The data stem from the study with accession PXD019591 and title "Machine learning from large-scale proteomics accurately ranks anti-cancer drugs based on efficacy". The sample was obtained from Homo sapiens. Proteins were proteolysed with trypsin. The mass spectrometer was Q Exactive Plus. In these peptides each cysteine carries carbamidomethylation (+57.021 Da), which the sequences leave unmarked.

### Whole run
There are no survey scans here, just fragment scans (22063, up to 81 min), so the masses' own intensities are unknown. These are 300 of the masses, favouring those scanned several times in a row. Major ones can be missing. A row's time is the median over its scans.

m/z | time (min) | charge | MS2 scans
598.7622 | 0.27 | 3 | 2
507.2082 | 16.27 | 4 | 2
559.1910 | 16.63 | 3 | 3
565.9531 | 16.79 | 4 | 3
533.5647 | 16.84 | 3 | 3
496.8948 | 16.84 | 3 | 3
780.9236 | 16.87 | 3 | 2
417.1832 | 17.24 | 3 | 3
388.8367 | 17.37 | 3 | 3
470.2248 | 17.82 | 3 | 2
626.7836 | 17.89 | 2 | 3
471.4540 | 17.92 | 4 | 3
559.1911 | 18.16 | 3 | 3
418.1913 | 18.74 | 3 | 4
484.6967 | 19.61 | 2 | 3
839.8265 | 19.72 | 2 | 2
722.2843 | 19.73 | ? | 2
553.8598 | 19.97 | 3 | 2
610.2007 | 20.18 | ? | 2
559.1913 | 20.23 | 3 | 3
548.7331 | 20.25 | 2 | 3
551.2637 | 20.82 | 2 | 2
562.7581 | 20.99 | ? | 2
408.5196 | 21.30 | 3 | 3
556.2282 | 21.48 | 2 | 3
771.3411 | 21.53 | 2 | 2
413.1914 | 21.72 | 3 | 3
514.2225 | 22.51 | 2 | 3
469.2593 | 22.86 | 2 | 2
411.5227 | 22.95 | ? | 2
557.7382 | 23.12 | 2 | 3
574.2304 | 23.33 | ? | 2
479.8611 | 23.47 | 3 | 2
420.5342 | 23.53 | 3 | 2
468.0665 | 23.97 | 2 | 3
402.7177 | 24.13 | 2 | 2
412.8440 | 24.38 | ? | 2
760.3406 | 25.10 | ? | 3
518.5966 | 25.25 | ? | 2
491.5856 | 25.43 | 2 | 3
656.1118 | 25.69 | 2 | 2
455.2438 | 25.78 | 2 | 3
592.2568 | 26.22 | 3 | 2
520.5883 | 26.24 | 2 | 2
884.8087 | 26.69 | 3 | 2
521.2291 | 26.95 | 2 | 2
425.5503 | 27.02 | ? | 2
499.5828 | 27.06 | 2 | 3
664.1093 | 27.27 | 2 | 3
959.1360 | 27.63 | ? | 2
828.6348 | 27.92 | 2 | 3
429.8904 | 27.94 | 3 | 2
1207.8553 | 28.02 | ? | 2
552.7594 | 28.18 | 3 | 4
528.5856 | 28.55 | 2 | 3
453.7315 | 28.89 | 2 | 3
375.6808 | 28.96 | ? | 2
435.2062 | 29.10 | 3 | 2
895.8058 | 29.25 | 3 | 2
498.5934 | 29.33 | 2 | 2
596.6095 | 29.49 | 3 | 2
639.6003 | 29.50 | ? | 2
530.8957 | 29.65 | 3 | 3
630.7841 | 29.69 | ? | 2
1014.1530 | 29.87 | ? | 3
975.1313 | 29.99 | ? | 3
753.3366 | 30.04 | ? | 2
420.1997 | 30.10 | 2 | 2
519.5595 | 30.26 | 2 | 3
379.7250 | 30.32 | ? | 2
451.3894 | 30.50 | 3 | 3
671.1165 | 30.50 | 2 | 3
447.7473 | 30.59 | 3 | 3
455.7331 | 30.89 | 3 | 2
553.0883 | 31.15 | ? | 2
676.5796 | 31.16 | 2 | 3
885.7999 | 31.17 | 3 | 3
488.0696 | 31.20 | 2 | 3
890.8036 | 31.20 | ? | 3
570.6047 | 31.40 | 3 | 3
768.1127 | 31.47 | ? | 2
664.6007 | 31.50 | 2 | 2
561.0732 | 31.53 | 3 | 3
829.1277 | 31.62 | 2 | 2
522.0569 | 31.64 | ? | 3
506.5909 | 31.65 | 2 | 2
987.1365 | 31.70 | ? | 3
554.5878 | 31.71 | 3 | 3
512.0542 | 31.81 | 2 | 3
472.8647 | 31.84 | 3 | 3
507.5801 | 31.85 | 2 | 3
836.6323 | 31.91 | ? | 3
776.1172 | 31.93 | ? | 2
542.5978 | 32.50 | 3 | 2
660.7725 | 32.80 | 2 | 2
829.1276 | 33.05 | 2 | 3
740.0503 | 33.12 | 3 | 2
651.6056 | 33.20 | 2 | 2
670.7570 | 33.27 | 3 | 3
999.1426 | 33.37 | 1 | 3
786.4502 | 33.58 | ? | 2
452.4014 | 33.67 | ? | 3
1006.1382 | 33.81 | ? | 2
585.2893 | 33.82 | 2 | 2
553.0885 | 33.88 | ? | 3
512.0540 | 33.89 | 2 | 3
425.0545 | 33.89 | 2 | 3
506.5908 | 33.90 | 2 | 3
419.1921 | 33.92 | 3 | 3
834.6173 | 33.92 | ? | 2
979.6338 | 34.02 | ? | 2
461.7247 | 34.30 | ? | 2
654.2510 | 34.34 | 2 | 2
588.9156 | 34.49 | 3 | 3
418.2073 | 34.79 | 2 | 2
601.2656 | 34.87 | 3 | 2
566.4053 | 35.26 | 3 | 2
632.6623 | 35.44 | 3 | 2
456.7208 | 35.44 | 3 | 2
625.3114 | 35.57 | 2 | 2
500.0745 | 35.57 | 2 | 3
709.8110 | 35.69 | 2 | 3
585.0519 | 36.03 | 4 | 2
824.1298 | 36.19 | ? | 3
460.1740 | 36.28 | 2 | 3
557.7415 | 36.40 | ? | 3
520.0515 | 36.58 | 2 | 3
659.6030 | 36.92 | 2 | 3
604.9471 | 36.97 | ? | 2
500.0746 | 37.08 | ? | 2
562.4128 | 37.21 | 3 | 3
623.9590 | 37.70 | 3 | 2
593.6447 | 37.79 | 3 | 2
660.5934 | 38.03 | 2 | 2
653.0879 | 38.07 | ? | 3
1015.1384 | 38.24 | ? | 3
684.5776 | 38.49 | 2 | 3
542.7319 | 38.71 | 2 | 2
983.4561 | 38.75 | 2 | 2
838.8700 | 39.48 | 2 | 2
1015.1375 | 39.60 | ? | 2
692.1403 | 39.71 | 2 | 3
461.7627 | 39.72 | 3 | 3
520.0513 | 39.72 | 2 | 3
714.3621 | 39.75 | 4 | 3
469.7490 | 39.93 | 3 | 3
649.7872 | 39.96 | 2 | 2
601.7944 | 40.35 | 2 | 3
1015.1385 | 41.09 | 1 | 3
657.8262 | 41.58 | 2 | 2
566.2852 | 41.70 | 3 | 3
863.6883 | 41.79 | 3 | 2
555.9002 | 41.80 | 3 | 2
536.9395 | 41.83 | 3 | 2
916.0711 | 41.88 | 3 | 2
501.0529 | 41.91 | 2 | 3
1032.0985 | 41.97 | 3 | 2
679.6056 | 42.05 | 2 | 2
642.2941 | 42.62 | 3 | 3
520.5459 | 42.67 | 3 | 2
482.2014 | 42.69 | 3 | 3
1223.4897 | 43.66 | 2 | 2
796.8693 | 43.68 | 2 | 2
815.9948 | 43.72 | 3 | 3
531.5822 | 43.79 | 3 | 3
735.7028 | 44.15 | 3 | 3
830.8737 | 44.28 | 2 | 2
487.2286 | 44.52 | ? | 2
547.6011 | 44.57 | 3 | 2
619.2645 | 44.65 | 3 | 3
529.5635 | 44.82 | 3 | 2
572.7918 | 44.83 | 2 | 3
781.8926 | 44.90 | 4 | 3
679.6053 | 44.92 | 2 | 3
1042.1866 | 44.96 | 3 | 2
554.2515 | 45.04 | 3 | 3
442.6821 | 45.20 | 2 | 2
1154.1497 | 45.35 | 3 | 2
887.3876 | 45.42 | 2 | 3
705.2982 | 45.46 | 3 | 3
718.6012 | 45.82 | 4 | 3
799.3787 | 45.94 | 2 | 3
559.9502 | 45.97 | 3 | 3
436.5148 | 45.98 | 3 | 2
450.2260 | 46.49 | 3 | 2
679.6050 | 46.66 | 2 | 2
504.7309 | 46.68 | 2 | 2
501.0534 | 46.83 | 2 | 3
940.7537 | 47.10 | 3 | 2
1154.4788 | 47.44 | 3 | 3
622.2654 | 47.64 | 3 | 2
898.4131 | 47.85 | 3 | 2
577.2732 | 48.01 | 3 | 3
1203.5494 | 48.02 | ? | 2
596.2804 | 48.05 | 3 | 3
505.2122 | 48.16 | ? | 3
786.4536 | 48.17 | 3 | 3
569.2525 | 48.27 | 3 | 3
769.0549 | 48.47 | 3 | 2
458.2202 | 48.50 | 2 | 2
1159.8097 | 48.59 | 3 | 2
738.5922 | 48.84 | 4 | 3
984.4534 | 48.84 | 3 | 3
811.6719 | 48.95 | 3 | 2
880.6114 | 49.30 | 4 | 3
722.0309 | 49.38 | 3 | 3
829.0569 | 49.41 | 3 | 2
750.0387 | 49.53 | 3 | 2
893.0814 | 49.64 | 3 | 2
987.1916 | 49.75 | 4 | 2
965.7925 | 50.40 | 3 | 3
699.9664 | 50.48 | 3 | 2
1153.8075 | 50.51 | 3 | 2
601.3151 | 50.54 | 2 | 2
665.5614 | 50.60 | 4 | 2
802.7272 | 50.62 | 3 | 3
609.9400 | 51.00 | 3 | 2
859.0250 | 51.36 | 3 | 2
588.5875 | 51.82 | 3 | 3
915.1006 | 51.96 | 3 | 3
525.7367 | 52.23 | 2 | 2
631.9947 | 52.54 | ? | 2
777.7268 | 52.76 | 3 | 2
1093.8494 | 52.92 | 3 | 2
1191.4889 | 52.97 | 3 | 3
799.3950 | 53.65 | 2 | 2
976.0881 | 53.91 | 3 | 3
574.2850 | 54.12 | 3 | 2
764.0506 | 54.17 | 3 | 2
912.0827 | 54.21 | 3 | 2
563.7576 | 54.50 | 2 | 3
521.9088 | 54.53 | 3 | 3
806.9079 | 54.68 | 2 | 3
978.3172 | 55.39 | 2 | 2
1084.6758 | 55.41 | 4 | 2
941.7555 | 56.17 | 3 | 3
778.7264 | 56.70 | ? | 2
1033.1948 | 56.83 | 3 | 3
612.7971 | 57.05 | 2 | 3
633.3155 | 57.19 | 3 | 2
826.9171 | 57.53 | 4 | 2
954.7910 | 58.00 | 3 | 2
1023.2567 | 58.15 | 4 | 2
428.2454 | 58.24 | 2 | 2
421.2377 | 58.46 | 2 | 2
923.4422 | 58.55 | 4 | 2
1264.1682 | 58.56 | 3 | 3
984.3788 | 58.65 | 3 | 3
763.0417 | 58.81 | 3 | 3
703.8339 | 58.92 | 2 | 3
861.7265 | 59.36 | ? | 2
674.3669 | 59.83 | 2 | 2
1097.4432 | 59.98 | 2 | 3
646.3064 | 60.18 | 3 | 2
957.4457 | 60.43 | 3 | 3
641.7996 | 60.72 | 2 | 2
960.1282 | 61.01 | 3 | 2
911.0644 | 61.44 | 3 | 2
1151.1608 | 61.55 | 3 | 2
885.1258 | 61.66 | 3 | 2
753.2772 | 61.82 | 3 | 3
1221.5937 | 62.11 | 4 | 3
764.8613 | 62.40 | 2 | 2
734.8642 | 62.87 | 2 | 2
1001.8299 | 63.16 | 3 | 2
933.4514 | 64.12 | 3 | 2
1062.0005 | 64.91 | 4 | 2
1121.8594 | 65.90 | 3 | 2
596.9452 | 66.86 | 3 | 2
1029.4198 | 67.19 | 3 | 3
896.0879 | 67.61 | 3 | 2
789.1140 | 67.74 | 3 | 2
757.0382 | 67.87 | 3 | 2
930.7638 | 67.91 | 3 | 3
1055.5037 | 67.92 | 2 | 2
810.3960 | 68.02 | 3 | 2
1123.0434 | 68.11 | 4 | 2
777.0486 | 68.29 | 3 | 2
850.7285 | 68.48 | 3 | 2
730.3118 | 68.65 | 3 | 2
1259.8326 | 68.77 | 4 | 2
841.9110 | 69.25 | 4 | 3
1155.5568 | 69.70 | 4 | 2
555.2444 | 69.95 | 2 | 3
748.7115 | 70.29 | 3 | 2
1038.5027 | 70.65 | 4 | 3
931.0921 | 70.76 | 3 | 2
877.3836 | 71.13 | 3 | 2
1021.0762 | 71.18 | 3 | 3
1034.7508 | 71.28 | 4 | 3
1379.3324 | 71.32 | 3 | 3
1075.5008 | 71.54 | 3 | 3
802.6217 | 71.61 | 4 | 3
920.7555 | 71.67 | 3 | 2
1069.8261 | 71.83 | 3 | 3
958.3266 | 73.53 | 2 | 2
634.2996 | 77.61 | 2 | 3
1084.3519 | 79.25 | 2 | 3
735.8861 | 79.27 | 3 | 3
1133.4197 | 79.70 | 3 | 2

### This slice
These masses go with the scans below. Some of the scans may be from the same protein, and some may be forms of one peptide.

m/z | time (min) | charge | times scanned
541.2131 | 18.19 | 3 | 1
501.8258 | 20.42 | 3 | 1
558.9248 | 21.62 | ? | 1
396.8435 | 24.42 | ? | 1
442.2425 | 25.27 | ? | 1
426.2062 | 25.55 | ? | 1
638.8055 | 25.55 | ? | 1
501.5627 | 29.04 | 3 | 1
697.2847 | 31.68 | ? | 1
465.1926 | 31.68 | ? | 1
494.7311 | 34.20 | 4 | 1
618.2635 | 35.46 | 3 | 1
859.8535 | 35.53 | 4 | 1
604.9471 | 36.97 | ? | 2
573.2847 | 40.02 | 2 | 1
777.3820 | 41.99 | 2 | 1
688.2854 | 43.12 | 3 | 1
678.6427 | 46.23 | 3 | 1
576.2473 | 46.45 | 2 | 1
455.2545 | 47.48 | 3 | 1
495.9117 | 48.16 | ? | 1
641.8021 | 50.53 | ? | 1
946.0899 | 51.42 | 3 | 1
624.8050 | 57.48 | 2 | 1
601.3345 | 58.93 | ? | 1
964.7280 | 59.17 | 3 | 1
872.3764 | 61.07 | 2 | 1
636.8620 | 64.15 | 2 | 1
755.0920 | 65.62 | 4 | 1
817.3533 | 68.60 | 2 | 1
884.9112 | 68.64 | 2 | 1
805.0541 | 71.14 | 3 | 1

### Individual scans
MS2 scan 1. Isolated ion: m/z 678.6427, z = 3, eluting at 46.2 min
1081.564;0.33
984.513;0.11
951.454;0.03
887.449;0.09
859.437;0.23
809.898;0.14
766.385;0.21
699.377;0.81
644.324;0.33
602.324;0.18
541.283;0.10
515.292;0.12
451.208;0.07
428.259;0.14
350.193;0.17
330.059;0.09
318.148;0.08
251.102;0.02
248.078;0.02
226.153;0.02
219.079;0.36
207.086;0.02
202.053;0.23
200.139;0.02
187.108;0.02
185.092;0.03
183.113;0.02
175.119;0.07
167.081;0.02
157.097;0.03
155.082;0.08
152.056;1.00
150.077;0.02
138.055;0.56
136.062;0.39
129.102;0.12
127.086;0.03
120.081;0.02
Labelled peaks:
  120.081 F immonium
  129.102 internal GV-CO
  155.082 b2-CH4SO+
  157.097 internal GV
  167.081 internal SP-H2O
  175.119 y1+
  185.092 internal SP
  187.108 internal VS
  219.079 b2+
  318.148 b3+
  350.193 y7++
  428.259 y4+
  515.292 y5+
  541.283 y11++
  602.324 y6+
  644.324 y13-H3PO4++
  699.377 y7+
  766.385 y15-H3PO4++
  809.898 y16-H3PO4++
  859.437 y17-H3PO4++
  887.449 y9+
  984.513 y10+
  1081.564 y11+
Peptide matches:
* AM(ox)VSPFHS(ph)PPSTPSSPGVR 99%

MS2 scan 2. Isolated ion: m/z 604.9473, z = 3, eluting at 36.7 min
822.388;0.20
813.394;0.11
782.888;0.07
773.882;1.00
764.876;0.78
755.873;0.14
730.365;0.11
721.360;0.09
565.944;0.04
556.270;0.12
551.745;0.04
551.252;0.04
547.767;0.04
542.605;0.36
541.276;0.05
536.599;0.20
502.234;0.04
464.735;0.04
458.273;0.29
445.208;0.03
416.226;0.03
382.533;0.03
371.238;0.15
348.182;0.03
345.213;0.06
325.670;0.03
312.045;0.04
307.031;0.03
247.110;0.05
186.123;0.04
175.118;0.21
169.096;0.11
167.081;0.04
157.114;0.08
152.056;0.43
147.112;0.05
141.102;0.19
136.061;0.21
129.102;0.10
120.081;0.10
Labelled peaks:
  120.081 F immonium
  141.102 a2+
  169.096 b2+
  175.118 y1+
  186.123 y3++
  348.182 b7++
  371.238 y3+
  458.273 y4+
  541.276 b5+
  730.365 y14-H3PO4++
  773.882 y15-H3PO4++
Peptide matches:
* APSERPGTSS(ph)GTFSPVR 30%
* APSERPGTS(ph)SGTFSPVR 25%
* APSERPGTSSGT(ph)FSPVR 20%
* APSERPGT(ph)SSGTFSPVR 10%

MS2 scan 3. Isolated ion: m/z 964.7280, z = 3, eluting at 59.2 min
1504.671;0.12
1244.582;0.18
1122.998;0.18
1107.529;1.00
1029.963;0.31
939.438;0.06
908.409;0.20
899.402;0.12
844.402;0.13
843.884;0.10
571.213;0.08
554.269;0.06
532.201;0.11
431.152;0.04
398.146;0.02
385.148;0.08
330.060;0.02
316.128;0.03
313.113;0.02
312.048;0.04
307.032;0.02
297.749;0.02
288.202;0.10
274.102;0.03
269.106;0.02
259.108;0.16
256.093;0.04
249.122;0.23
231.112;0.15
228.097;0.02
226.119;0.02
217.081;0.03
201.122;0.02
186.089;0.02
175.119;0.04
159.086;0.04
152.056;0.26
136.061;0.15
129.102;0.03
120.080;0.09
Labelled peaks:
  120.080 F immonium
  175.119 y1+
  217.081 internal DT
  249.122 a2+
  256.093 internal GDT-H2O
  259.108 b2-H2O+
  269.106 internal MH
  274.102 internal GDT
  288.202 y2+
  316.128 b3-H2O+
  398.146 internal EMH
  431.152 b4-H2O+
  532.201 b5-H2O+
  554.269 y9++
  843.884 y14-H3PO4++
  908.409 y15-H3PO4++
  939.438 y7+
  1029.963 y17-H3PO4++
  1107.529 y9+
  1122.998 y19-H3PO4++
  1244.582 y10+
  1504.671 y12+
Peptide matches:
* EFGDTGEGWET(ph)VEMHPAYTEEELR 90%

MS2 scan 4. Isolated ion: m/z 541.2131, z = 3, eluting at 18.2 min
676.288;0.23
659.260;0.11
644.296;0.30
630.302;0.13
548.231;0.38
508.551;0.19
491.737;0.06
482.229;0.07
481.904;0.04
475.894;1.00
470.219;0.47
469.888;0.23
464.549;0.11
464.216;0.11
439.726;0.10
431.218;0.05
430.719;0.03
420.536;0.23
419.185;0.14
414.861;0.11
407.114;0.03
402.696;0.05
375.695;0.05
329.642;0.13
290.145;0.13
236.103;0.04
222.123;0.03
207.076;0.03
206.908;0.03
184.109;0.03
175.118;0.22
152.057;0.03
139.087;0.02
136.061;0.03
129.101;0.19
Labelled peaks:
  175.118 y1+
  290.145 y2+
  329.642 y5-H2O++
  402.696 y6++
  419.185 y3+
  508.551 precursor-H3PO4+++
  548.231 y4+
  630.302 y10-H3PO4++
  659.260 y5-NH3+
  676.288 y5+
Peptide matches:
* S(ph)PS(ph)RTEKQEEDR 60%
* S(ph)PSRT(ph)EKQEEDR 40%

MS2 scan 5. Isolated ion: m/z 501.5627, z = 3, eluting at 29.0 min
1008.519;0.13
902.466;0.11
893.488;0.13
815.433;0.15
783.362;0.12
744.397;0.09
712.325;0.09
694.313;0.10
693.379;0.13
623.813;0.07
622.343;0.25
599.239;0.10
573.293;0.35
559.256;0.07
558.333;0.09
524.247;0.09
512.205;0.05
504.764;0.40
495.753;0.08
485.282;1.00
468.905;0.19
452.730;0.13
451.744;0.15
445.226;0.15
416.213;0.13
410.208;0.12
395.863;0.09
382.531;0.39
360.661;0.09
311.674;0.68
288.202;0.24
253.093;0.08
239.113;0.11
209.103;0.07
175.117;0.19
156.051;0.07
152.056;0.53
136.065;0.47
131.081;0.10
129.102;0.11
Labelled peaks:
  131.081 a2+
  175.117 y1+
  209.103 internal AH
  239.113 internal TH
  253.093 internal HD
  288.202 y2+
  311.674 y6-H3PO4++
  360.661 y6++
  452.730 y8++
  468.905 precursor-H3PO4+++
  485.282 y5-H3PO4+
  504.764 y10-H3PO4++
  512.205 b5+
  559.256 b12-H3PO4++
  573.293 y11-H3PO4++
  599.239 b6+
  622.343 y6-H3PO4+
  623.813 y12-H3PO4++
  693.379 y7-H3PO4+
  694.313 b7-H2O+
  712.325 b7+
  783.362 b8+
  893.488 y9-H3PO4+
  1008.519 y10-H3PO4+
Peptide matches:
* ASTHDSLAHGAS(ph)LR 99%

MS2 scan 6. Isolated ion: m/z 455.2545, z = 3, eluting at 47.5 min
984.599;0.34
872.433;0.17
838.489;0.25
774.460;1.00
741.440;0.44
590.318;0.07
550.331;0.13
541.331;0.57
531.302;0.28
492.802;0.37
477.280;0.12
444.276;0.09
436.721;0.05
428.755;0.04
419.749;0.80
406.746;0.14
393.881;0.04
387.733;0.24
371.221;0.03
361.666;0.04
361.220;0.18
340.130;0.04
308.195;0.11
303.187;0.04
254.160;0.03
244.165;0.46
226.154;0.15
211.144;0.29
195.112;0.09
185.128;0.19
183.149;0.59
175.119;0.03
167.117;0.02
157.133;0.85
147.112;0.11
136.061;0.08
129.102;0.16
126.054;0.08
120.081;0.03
Labelled peaks:
  129.102 y1-H2O+
  147.112 y1+
  157.133 a2+
  167.117 b2-H2O+
  183.149 internal LP-CO
  185.128 b2+
  195.112 internal PP
  211.144 internal LP
  226.154 y2-H2O+
  244.165 y2+
  254.160 internal PR
  308.195 internal LPP
  361.220 b4-H2O+
  387.733 y7-H3PO4++
  393.881 y10+++
  436.721 y7++
  444.276 y8-H3PO4++
  492.802 y9-H3PO4++
  541.331 y10-H3PO4++
  590.318 y10++
  774.460 y7-H3PO4+
  872.433 y7+
  984.599 y9-H3PO4+
Peptide matches:
* ALPPLPRPPT(ph)PK 98%

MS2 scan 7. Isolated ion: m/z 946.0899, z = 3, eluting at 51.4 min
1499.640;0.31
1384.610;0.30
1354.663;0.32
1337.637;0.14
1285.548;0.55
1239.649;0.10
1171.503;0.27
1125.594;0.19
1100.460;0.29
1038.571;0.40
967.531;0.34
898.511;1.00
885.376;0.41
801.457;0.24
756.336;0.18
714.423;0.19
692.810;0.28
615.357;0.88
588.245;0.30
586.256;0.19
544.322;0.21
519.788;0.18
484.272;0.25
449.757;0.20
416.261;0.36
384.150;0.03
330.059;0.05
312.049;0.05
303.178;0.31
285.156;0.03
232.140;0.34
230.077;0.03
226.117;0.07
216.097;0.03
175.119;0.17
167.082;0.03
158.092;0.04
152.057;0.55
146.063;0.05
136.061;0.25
Labelled peaks:
  146.063 a1+
  158.092 y1-NH3+
  175.119 y1+
  216.097 internal TN
  230.077 internal DN
  232.140 y2+
  285.156 internal ANV
  303.178 y3+
  416.261 y4+
  449.757 y9++
  484.272 y10-H3PO4++
  519.788 y11-H3PO4++
  544.322 y5+
  586.256 b10++
  588.245 b4+
  615.357 y6+
  692.810 b12++
  714.423 y7+
  756.336 b6+
  801.457 y8+
  885.376 b7+
  898.511 y9+
  967.531 y10-H3PO4+
  1038.571 y11-H3PO4+
  1100.460 b9+
  1125.594 y12-H3PO4+
  1171.503 b10+
  1239.649 y13-H3PO4+
  1285.548 b11+
  1354.663 y14-H3PO4+
  1384.610 b12+
  1499.640 b13+
Peptide matches:
* (ac)-MEERPAETNANVDNSAS(ph)PSVAQLAGR 99%

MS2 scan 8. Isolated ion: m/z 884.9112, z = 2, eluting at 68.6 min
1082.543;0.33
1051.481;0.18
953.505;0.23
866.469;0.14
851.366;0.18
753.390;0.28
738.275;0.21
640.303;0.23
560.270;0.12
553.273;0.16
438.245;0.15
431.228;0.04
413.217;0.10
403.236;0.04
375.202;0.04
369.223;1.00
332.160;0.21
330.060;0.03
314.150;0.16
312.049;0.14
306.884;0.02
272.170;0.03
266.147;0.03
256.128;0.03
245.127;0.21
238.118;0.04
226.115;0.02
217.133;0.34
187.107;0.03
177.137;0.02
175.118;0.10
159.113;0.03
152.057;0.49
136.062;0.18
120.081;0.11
Labelled peaks:
  120.081 F immonium
  159.113 internal SV-CO
  175.118 y1+
  187.107 internal SV
  217.133 internal PF-CO
  238.118 b3-H2O+
  245.127 internal PF
  256.128 b3+
  272.170 y2+
  314.150 internal SPF-H2O
  332.160 internal SPF
  369.223 y3+
  431.228 internal PFSV
  438.245 y4-H3PO4+
  553.273 y5-H3PO4+
  560.270 internal PFSVE
  640.303 y11++
  738.275 y6+
  753.390 y7-H3PO4+
  851.366 y7+
  866.469 y8-H3PO4+
  953.505 y9-H3PO4+
  1051.481 y9+
  1082.543 y10-H3PO4+
Peptide matches:
* ASPFSVESLLSDS(ph)PPR 99%

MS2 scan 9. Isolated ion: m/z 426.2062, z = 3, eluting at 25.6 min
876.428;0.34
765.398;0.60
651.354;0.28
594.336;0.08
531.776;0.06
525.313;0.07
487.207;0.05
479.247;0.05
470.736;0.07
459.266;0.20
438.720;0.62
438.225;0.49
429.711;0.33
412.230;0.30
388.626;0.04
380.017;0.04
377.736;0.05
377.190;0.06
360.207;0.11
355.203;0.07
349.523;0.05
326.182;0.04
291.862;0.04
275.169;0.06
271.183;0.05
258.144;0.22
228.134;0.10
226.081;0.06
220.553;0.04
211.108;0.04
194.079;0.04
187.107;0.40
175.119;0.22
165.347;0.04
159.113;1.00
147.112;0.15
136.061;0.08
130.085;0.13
Labelled peaks:
  130.085 y1-NH3+
  147.112 y1+
  159.113 a2+
  187.107 b2+
  228.134 internal VQ
  258.144 y2-NH3+
  275.169 y2+
  326.182 y6-H3PO4++
  412.230 y3+
  525.313 y4+
  594.336 y5-H3PO4+
  651.354 y6-H3PO4+
  765.398 y7-H3PO4+
Peptide matches:
* VSVQNGS(ph)IHQK 99%

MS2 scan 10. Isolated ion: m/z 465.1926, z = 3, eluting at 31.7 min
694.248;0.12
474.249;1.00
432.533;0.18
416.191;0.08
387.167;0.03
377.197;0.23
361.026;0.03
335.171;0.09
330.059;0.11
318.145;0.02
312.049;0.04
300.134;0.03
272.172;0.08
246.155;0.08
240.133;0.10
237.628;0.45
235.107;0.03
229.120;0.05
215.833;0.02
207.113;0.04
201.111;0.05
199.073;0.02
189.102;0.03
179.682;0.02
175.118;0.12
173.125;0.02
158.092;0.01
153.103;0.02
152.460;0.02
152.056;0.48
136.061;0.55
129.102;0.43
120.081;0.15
Labelled peaks:
  120.081 F immonium
  158.092 y1-NH3+
  175.118 y1+
  189.102 y3++
  207.113 a2+
  235.107 b2+
  237.628 y4++
  246.155 y2+
  318.145 b3-H3PO4+
  377.197 y3+
  432.533 precursor-H3PO4+++
  474.249 y4+
  694.248 b6-H3PO4+
Peptide matches:
* SFT(ph)CSEKPMAR 45%
* SFTCS(ph)EKPMAR 45%
* S(ph)FTCSEKPMAR 10%

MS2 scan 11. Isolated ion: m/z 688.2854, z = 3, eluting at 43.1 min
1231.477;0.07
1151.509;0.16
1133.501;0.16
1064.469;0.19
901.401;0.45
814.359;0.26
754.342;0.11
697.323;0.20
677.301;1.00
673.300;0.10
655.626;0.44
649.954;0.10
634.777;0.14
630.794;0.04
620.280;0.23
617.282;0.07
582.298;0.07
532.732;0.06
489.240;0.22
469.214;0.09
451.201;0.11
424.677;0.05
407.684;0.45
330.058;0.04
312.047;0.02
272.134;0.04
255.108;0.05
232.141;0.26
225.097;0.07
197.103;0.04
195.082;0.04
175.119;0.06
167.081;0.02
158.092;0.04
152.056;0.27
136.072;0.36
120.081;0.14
Labelled peaks:
  120.081 F immonium
  158.092 y1-NH3+
  175.119 y1+
  197.103 internal SH-CO
  225.097 internal SH
  232.141 y2+
  255.108 b2-NH3+
  272.134 b2+
  407.684 y8++
  451.201 y9++
  469.214 b4-H3PO4+
  489.240 y5+
  532.732 y10++
  582.298 b5-H3PO4+
  620.280 y6+
  634.777 y12++
  655.626 precursor-H3PO4+++
  673.300 b12-H3PO4++
  677.301 y7+
  697.323 b6-H3PO4+
  754.342 b7-H3PO4+
  814.359 y8+
  901.401 y9+
  1151.509 b10-H3PO4+
  1231.477 b10-H2O+
Peptide matches:
* DRQS(ph)LDGFYSHGMGAEGR 99%

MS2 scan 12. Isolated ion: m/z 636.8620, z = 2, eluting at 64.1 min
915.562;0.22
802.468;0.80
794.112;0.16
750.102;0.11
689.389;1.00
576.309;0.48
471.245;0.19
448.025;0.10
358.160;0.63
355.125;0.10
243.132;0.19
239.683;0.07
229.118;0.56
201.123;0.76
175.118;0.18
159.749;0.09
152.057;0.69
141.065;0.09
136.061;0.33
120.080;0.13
Labelled peaks:
  175.118 y1+
  201.123 a2+
  229.118 b2+
  243.132 internal LE
  358.160 b3+
  471.245 b4+
  576.309 y5+
  689.389 y6+
  802.468 y7+
  915.562 y8+
Peptide matches:
* DLELLIQTATR 99%

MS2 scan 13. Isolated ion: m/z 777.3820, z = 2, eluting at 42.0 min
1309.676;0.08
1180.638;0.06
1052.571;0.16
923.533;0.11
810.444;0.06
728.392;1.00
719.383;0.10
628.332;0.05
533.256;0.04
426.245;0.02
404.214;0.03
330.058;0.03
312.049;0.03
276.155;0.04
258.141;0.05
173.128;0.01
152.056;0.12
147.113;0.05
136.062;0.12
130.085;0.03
Labelled peaks:
  130.085 y1-NH3+
  147.113 y1+
  173.128 a2+
  258.141 y2-H2O+
  276.155 y2+
  404.214 y3+
  426.245 b4-H3PO4+
  533.256 y4+
  628.332 y5-H2O+
  728.392 precursor-H3PO4++
  810.444 b8-H3PO4+
  923.533 b9-H3PO4+
  1052.571 b10-H3PO4+
  1180.638 b11-H3PO4+
  1309.676 b12-H3PO4+
Peptide matches:
* SLS(ph)RPSSLIEQEK 60%
* SLSRPS(ph)SLIEQEK 20%
* SLSRPSS(ph)LIEQEK 10%
* S(ph)LSRPSSLIEQEK 5%

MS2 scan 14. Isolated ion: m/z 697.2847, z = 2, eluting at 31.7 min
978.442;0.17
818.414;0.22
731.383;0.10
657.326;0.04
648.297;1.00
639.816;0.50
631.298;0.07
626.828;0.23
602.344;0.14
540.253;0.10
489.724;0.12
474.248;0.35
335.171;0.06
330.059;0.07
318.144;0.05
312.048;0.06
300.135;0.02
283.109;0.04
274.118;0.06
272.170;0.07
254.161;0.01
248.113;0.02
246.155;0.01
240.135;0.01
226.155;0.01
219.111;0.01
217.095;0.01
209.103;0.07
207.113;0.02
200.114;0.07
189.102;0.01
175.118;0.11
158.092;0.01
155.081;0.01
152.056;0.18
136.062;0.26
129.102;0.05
Labelled peaks:
  158.092 y1-NH3+
  175.118 y1+
  217.095 b2-H3PO4+
  226.155 internal KP
  246.155 y2+
  300.135 internal PMA
  318.144 b3-H3PO4+
  474.248 y4+
  489.724 y8++
  540.253 y9++
  602.344 y5+
  648.297 precursor-H3PO4++
  731.383 y6+
  818.414 y7+
  978.442 y8+
Peptide matches:
* S(ph)FTCSEKPMAR 98%

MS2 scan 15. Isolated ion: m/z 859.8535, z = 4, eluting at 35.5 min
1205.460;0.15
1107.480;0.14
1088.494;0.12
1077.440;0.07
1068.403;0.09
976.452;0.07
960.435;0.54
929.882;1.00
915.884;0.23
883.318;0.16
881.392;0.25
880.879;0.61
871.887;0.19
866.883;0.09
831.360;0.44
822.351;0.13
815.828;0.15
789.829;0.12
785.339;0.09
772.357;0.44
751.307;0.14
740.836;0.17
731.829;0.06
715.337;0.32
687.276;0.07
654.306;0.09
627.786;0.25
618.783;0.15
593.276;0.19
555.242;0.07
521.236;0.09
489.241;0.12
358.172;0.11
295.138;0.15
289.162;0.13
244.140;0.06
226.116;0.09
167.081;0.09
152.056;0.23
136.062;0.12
Labelled peaks:
  226.116 internal PQ
  244.140 b2+
  289.162 y2+
  358.172 y6++
  489.241 y4+
  555.242 internal PAQEE
  593.276 y11++
  627.786 y12-H3PO4++
  654.306 internal PAQEEV
  687.276 b12++
  715.337 y6+
  740.836 y14-H3PO4++
  751.307 b13++
  772.357 y7+
  785.339 b7-H3PO4+
  789.829 y14++
  815.828 b14++
  831.360 b15-H3PO4++
  883.318 b7+
  929.882 b16++
  960.435 y9+
  1068.403 b9+
  1077.440 b19-H3PO4++
  1088.494 y10+
  1107.480 b10-H3PO4+
  1205.460 b10+
Peptide matches:
* RSS(ph)EEVDGQHPAQEEVPES(ph)PQTSGPEAENR 85%
* RS(ph)SEEVDGQHPAQEEVPES(ph)PQTSGPEAENR 15%

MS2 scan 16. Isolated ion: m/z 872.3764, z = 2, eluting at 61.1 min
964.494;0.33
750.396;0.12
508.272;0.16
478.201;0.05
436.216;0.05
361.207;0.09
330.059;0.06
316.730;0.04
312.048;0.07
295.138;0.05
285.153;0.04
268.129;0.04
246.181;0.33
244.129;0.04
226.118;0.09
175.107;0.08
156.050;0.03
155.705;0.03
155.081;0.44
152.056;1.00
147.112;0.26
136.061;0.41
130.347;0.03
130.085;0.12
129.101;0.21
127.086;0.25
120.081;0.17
Labelled peaks:
  120.081 F immonium
  127.086 a2+
  129.101 y1-H2O+
  130.085 y1-NH3+
  147.112 y1+
  155.081 b2+
  226.118 b3+
  246.181 y2+
  295.138 b4-H2O+
  361.207 y3+
  508.272 y4+
  750.396 y6+
  964.494 y8+
Peptide matches:
* GPASGGS(ph)GEVDELFDVK 70%
* GPAS(ph)GGSGEVDELFDVK 30%

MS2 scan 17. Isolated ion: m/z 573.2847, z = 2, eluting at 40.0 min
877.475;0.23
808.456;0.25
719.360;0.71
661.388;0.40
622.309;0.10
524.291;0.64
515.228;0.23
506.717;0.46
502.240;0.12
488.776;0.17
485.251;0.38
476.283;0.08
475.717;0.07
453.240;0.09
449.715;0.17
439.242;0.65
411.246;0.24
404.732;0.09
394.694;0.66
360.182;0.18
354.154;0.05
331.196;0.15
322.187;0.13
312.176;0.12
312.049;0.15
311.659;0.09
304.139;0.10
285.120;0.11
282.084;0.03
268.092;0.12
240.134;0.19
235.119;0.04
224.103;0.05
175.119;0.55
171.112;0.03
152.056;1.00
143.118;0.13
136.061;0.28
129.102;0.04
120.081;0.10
Labelled peaks:
  120.081 F immonium
  143.118 a2+
  171.112 b2+
  175.119 y1+
  240.134 b3-H3PO4+
  312.176 y2+
  331.196 y5++
  404.732 y6++
  411.246 y3+
  439.242 y7-H3PO4++
  488.776 y8-H3PO4++
  524.291 precursor-H3PO4++
  661.388 y5+
  808.456 y6+
  877.475 y7-H3PO4+
Peptide matches:
* AVS(ph)FHLVHR 99%

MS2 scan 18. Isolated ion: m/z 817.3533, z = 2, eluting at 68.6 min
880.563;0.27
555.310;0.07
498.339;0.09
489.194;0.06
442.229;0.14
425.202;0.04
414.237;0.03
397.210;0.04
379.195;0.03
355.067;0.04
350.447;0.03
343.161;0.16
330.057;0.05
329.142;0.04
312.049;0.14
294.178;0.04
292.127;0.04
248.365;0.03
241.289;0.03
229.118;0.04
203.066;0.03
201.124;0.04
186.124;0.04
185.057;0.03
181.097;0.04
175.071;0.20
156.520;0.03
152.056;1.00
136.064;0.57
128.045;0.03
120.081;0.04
Labelled peaks:
  175.071 y2-H3PO4+
  201.124 a2+
  229.118 b2+
  343.161 b3+
  414.237 a4+
  425.202 b4-NH3+
  442.229 b4+
  489.194 y5-H3PO4+
  555.310 b5+
Peptide matches:
* LDNVLLDTYQDASS(ph) 55%
* LDNVLLDTYQDAS(ph)S 20%
* LDNVLLDTY(ph)QDASS 5%
* LDNVLLDT(ph)YQDASS 5%

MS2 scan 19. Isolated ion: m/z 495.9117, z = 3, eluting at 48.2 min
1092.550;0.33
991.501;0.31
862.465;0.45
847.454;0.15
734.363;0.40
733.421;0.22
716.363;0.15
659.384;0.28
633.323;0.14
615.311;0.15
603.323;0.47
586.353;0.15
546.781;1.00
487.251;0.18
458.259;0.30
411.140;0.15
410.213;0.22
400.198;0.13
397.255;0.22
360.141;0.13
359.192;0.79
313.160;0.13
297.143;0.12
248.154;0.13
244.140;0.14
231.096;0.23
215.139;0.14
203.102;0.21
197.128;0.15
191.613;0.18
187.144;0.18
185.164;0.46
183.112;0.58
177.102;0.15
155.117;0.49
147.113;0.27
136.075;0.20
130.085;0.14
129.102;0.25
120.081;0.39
Labelled peaks:
  120.081 F immonium
  129.102 y1-H2O+
  130.085 y1-NH3+
  147.113 y1+
  183.112 b2-H3PO4+
  187.144 internal IT-CO
  197.128 internal VP
  203.102 internal TE-CO
  215.139 internal IT
  231.096 internal TE
  359.192 y3+
  360.141 internal TEE
  458.259 y4+
  487.251 y8-H2O++
  546.781 y9++
  586.353 y5+
  603.323 y10++
  733.421 y6+
  862.465 y7+
  991.501 y8+
  1092.550 y9+
Peptide matches:
* T(ph)VITEEFKVPDK 99%

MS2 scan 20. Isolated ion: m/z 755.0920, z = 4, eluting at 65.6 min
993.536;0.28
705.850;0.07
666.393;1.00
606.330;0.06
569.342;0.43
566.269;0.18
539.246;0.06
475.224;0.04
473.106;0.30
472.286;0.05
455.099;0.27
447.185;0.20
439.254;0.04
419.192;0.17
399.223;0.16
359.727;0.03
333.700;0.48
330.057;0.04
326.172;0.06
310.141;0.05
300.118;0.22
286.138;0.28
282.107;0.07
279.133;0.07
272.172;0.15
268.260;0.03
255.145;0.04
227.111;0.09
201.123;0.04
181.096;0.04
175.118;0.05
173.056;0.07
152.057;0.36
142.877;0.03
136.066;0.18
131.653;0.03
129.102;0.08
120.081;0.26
Labelled peaks:
  120.081 F immonium
  175.118 y1+
  201.123 internal SL
  255.145 y2-NH3+
  272.172 y2+
  282.107 internal PSD-H2O
  300.118 internal PSD
  333.700 y6++
  447.185 internal FPSD
  472.286 y4+
  569.342 y5+
  666.393 y6+
  993.536 y9+
Peptide matches:
* KTS(ph)FDQDSDVDIFPSDFPTEPPSLPR 20%
* KTSFDQDS(ph)DVDIFPSDFPTEPPSLPR 15%
* KT(ph)SFDQDSDVDIFPSDFPTEPPSLPR 15%
* KTSFDQDSDVDIFPS(ph)DFPTEPPSLPR 10%

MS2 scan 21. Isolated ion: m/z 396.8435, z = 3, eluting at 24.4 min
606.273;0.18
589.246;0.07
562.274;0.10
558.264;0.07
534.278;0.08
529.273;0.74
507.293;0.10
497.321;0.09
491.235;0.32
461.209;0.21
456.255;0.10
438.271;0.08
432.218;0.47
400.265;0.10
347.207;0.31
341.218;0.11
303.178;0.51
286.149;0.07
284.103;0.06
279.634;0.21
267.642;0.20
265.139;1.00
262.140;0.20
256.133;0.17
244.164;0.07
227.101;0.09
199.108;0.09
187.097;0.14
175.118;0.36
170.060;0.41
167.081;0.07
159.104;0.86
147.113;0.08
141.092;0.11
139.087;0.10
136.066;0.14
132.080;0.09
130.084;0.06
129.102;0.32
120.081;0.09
Labelled peaks:
  175.118 y1+
  199.108 internal PE-CO
  227.101 internal PE
  256.133 y4-H2O++
  265.139 y4++
  286.149 y2-NH3+
  303.178 y2+
  432.218 y3+
  491.235 b6-H3PO4+
  529.273 y4+
  562.274 b7-H3PO4+
Peptide matches:
* GHS(ph)IGGAPEQR 99%

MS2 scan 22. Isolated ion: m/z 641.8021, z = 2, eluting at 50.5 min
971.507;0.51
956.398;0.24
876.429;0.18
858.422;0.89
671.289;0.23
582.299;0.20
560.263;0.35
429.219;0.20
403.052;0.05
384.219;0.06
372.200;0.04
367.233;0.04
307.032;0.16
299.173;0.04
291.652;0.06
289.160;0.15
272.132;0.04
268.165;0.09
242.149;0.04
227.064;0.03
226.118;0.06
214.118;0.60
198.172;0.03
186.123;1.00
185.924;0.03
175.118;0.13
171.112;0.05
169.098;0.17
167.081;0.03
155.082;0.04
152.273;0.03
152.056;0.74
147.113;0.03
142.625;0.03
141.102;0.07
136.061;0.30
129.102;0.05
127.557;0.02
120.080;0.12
Labelled peaks:
  171.112 internal IG
  175.118 y1+
  186.123 a2+
  214.118 b2+
  242.149 internal LQ
  272.132 y2-NH3+
  289.160 y2+
  299.173 internal GLQ
  372.200 y3-H3PO4+
  384.219 b4+
  429.219 y4-H3PO4+
  560.263 y5-H3PO4+
  858.422 y8-H3PO4+
  956.398 y8+
  971.507 y9-H3PO4+
Peptide matches:
* NVIGLQMGT(ph)NR 99%

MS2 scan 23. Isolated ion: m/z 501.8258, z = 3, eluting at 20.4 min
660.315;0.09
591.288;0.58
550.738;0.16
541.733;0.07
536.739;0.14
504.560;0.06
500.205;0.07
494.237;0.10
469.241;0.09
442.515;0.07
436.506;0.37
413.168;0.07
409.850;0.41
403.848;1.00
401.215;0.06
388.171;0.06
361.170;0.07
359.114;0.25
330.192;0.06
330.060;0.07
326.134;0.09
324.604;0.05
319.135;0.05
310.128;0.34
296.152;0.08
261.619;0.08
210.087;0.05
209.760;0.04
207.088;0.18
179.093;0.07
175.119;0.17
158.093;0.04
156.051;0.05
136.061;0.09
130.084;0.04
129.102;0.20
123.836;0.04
Labelled peaks: none
Peptide matches: unidentified

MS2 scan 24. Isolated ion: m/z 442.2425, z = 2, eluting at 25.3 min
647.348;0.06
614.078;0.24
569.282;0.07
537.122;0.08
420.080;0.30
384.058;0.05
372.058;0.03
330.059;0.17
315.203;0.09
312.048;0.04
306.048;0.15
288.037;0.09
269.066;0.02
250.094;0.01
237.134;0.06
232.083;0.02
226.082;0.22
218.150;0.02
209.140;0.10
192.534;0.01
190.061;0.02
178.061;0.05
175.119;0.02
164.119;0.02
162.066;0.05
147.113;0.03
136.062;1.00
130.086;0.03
Labelled peaks:
  130.086 y1-NH3+
  147.113 y1+
  209.140 a2+
  218.150 y2+
  237.134 b2+
  315.203 y3+
  569.282 b5+
  647.348 y6+
Peptide matches:
* HVFGQPAK 90%

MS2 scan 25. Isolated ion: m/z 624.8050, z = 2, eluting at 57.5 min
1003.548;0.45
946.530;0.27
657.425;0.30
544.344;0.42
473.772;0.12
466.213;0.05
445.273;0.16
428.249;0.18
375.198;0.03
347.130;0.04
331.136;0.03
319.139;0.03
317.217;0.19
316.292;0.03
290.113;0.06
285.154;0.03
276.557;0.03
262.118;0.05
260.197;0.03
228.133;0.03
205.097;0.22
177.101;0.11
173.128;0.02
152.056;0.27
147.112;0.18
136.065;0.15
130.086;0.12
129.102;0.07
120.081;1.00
Labelled peaks:
  120.081 F immonium
  129.102 y1-H2O+
  130.086 y1-NH3+
  147.112 y1+
  177.101 a2+
  205.097 b2+
  228.133 internal VQ
  260.197 y2+
  262.118 b3+
  285.154 internal VQG
  317.217 y3+
  331.136 b4-H3PO4+
  428.249 y4-NH3+
  445.273 y4+
  473.772 y9-H3PO4++
  544.344 y5+
  657.425 y6+
  946.530 y9-H3PO4+
  1003.548 y10-H3PO4+
Peptide matches:
* FGGS(ph)YIVQGLK 99%

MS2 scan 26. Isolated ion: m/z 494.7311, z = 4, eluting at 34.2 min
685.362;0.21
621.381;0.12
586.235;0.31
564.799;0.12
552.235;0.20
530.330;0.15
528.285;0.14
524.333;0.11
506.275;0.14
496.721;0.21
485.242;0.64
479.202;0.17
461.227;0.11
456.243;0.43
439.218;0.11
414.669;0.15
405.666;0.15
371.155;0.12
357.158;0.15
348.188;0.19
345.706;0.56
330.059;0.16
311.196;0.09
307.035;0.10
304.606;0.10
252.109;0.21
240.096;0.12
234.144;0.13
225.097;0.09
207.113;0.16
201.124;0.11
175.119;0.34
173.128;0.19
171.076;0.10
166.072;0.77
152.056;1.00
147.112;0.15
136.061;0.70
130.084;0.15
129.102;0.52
Labelled peaks:
  129.102 y1-H2O+
  130.084 y1-NH3+
  147.112 y1+
  225.097 b2+
  234.144 y2+
  348.188 y3+
  371.155 b6++
  405.666 b7-H2O++
  414.669 b7++
  439.218 b8-H3PO4++
  479.202 b8-H2O++
  485.242 y4+
  506.275 b5-H3PO4+
  552.235 b9++
  586.235 b5-H2O+
  685.362 y6+
Peptide matches:
* HSVS(ph)IHSFQSTSLHNSK 50%
* HS(ph)VSIHSFQSTSLHNSK 45%

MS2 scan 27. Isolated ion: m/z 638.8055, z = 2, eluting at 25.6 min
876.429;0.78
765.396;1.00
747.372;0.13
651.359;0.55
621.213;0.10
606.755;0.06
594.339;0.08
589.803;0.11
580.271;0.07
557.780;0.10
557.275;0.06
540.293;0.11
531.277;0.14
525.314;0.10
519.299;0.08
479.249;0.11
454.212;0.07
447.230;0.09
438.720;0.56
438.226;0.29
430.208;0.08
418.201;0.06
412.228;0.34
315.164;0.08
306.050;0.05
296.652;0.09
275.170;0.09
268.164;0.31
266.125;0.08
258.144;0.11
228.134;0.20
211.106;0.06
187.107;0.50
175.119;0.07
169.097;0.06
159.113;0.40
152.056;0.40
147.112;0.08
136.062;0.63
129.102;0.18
The same neutral mass as scan 9, in a different charge state and at about the same time. Recurring here: that scan's b2+, y1+, y2+, y3+ and y4+.
Labelled peaks:
  129.102 y1-H2O+
  147.112 y1+
  159.113 a2+
  169.097 b2-H2O+
  187.107 b2+
  228.134 internal VQ
  258.144 y2-NH3+
  266.125 internal HQ
  268.164 b3-H2O+
  275.170 y2+
  315.164 internal SVQ
  412.228 y3+
  447.230 y8-H3PO4++
  525.314 y4+
  594.339 y5-H3PO4+
  651.359 y6-H3PO4+
  765.396 y7-H3PO4+
Peptide matches:
* VSVQNGS(ph)IHQK 99%

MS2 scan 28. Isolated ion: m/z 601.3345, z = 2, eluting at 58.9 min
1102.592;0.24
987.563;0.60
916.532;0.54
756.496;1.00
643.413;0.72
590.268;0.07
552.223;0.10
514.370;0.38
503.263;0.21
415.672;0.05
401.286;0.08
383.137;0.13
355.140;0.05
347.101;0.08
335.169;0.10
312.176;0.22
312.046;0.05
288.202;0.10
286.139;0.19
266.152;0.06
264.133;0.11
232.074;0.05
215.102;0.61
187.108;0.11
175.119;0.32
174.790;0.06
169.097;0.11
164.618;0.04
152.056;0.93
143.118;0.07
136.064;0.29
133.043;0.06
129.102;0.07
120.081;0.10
Labelled peaks:
  133.043 C(cam) immonium
  175.119 y1+
  187.108 a2+
  215.102 b2+
  232.074 internal AC
  286.139 b3+
  288.202 y2+
  347.101 internal DAC
  401.286 y3+
  514.370 y4+
  643.413 y5+
  756.496 y6+
  916.532 y7+
  987.563 y8+
  1102.592 y9+
Peptide matches:
* VDACLELLIR 99%

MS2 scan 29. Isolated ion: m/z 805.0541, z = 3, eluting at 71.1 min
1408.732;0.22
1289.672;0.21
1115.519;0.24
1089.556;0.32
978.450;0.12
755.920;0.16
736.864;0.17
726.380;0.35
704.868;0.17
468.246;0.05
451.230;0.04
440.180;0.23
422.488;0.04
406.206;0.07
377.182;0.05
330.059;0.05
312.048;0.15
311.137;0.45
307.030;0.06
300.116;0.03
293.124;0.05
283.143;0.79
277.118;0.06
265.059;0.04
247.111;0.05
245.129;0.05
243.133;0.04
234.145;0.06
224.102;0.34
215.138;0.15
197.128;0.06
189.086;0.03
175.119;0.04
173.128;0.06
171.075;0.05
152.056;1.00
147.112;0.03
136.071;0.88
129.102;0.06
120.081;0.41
Labelled peaks:
  120.081 F immonium
  129.102 y1-H2O+
  147.112 y1+
  234.145 y2+
  283.143 a2+
  293.124 b2-H2O+
  311.137 b2+
  440.180 b3+
  468.246 y4+
  704.868 y12-CH4SO++
  736.864 y12++
  978.450 y8+
  1115.519 y9+
Peptide matches:
* YFEITSEAPFLHYLSM(ox)FSSK 90%

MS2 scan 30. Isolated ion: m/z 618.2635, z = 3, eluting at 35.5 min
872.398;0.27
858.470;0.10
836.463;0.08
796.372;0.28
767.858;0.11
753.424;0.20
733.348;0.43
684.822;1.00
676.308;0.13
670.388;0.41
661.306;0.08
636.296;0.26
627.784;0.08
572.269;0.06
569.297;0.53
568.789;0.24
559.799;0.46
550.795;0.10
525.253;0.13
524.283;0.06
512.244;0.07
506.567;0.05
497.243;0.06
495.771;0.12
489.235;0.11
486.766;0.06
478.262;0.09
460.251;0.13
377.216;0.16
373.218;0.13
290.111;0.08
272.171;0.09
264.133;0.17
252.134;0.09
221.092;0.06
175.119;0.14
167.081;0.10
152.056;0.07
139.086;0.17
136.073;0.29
Labelled peaks:
  136.073 Y immonium
  175.119 y1+
  221.092 b2+
  290.111 b3-H3PO4+
  489.235 y12+++
  497.243 internal PQRD
  572.269 y9++
  627.784 y10-NH3++
  636.296 y10++
  661.306 y5+
  676.308 y11-NH3++
  684.822 y11++
  733.348 y12++
  767.858 y13-H3PO4++
  796.372 y14-H3PO4++
  872.398 y7+
Peptide matches:
* YGS(ph)PPQRDPNWNGER 99%

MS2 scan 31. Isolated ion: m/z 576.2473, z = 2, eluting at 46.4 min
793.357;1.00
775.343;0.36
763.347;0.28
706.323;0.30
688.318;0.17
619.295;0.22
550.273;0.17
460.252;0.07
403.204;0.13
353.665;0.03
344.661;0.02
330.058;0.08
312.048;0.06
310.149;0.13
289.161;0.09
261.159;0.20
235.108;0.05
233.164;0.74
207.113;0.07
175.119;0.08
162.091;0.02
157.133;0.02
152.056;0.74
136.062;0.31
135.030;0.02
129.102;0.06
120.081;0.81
Labelled peaks:
  120.081 F immonium
  175.119 y1+
  207.113 internal FS-CO
  233.164 a2+
  235.108 internal FS
  261.159 b2+
  289.161 y3+
  310.149 y6-H3PO4++
  353.665 y7-H3PO4++
  403.204 y4+
  550.273 y5+
  619.295 y6-H3PO4+
  706.323 y7-H3PO4+
  793.357 y8-H3PO4+
Peptide matches:
* LFSSS(ph)FNGGR 90%
* LFSS(ph)SFNGGR 10%

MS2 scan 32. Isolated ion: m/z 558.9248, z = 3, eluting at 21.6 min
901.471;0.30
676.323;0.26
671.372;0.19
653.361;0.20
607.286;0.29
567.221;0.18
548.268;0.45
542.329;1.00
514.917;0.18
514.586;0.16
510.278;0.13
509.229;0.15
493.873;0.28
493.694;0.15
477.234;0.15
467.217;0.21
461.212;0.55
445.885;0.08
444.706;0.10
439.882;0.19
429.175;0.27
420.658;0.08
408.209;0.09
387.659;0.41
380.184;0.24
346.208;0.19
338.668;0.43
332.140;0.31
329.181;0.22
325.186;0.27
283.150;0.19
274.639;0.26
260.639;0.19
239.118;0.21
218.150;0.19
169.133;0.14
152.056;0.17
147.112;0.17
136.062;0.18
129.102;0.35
Labelled peaks:
  129.102 y1-H2O+
  147.112 y1+
  218.150 y2+
  239.118 b4-H3PO4++
  274.639 b5-H3PO4++
  325.186 internal PVQ
  329.181 y3-NH3+
  338.668 b6-H3PO4++
  346.208 y3+
  387.659 b6++
  408.209 b3+
  429.175 b7-H2O++
  477.234 b4-H3PO4+
  493.694 b8-H2O++
  542.329 y5+
  548.268 b5-H3PO4+
  567.221 b9++
  653.361 y6-H2O+
  671.372 y6+
  676.323 b6-H3PO4+
Peptide matches:
* NRHS(ph)AQTEEPVQAK 99%

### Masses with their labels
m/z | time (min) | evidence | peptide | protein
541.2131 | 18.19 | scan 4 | S(ph)PS(ph)RTEKQEEDR (site uncertain) | RCSD1
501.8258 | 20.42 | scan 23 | not assigned | -
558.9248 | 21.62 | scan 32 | NRHS(ph)AQTEEPVQAK | PCM1
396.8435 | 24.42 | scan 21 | GHS(ph)IGGAPEQR | ATG16L2
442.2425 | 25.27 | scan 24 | HVFGQPAK | CORO1A
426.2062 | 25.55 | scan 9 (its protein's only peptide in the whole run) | VSVQNGS(ph)IHQK | YTHDF3 (rests on one peptide)
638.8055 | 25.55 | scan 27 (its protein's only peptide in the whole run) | VSVQNGS(ph)IHQK | YTHDF3 (rests on one peptide)
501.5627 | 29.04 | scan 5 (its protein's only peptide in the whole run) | ASTHDSLAHGAS(ph)LR | SPATA2 (rests on one peptide)
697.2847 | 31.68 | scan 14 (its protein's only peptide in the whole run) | S(ph)FTCSEKPMAR | ARHGEF17 (rests on one peptide)
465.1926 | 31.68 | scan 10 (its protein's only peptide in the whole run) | SFT(ph)CSEKPMAR (site uncertain) | ARHGEF17 (rests on one peptide)
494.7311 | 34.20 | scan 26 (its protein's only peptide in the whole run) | HSVS(ph)IHSFQSTSLHNSK (site uncertain) | PALD1 (rests on one peptide)
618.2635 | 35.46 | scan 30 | YGS(ph)PPQRDPNWNGER | CASC3
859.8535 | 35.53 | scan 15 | RSS(ph)EEVDGQHPAQEEVPES(ph)PQTSGPEAENR (site uncertain) | RCSD1
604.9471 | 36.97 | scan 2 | APSERPGTSS(ph)GTFSPVR (site uncertain) | PSD3
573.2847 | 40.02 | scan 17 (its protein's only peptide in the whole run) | AVS(ph)FHLVHR | LTV1 (rests on one peptide)
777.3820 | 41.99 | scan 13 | SLS(ph)RPSSLIEQEK (site uncertain) | AKAP13
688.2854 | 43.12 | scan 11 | DRQS(ph)LDGFYSHGMGAEGR | AKAP13
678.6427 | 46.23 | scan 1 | AM(ox)VSPFHS(ph)PPSTPSSPGVR | RCSD1
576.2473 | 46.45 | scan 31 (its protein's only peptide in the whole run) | LFSSS(ph)FNGGR (site uncertain) | RNF10 (rests on one peptide)
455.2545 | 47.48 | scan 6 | ALPPLPRPPT(ph)PK | SIRT6
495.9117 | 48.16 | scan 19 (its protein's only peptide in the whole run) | T(ph)VITEEFKVPDK | FUBP3 (rests on one peptide)
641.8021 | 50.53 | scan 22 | NVIGLQMGT(ph)NR | TAGLN2
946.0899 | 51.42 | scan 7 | (ac)-MEERPAETNANVDNSAS(ph)PSVAQLAGR | RCSD1
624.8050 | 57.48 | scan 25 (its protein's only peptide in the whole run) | FGGS(ph)YIVQGLK | TIMELESS (rests on one peptide)
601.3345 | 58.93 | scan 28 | VDACLELLIR | COPB2
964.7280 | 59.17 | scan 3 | EFGDTGEGWET(ph)VEMHPAYTEEELR | NUCB1
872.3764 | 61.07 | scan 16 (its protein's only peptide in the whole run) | GPASGGS(ph)GEVDELFDVK (site uncertain) | COPE (rests on one peptide)
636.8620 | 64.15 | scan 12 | DLELLIQTATR | NUCB1
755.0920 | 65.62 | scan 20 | KTS(ph)FDQDSDVDIFPSDFPTEPPSLPR (only a guess) | TOP2B, if the peptide is right
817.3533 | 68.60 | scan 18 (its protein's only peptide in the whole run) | LDNVLLDTYQDASS(ph) (site uncertain) | SEPSECS (rests on one peptide)
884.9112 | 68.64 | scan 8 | ASPFSVESLLSDS(ph)PPR | UNCX
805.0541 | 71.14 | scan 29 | YFEITSEAPFLHYLSM(ox)FSSK | CORO1A

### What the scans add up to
- Scans 1, 4, 7 and 15: 4 peptides of CapZ-interacting protein (RCSD1, Q6JBY9). These scans cover residues 1-26, 113-131, 242-253 and 266-295 of its 416 residues.
- Scans 3 and 12: 2 peptides of Nucleobindin-1 (NUCB1, Q02818). These scans cover residues 153-163 and 325-348 of its 461 residues.
- Scans 11 and 13: 2 peptides of A-kinase anchor protein 13 (AKAP13, Q12802). These scans cover residues 1504-1521 and 2561-2573 of its 2813 residues.
- Scans 24 and 29: 2 peptides of Coronin-1A (CORO1A, P31146). These scans cover residues 13-20 and 294-313 of its 461 residues.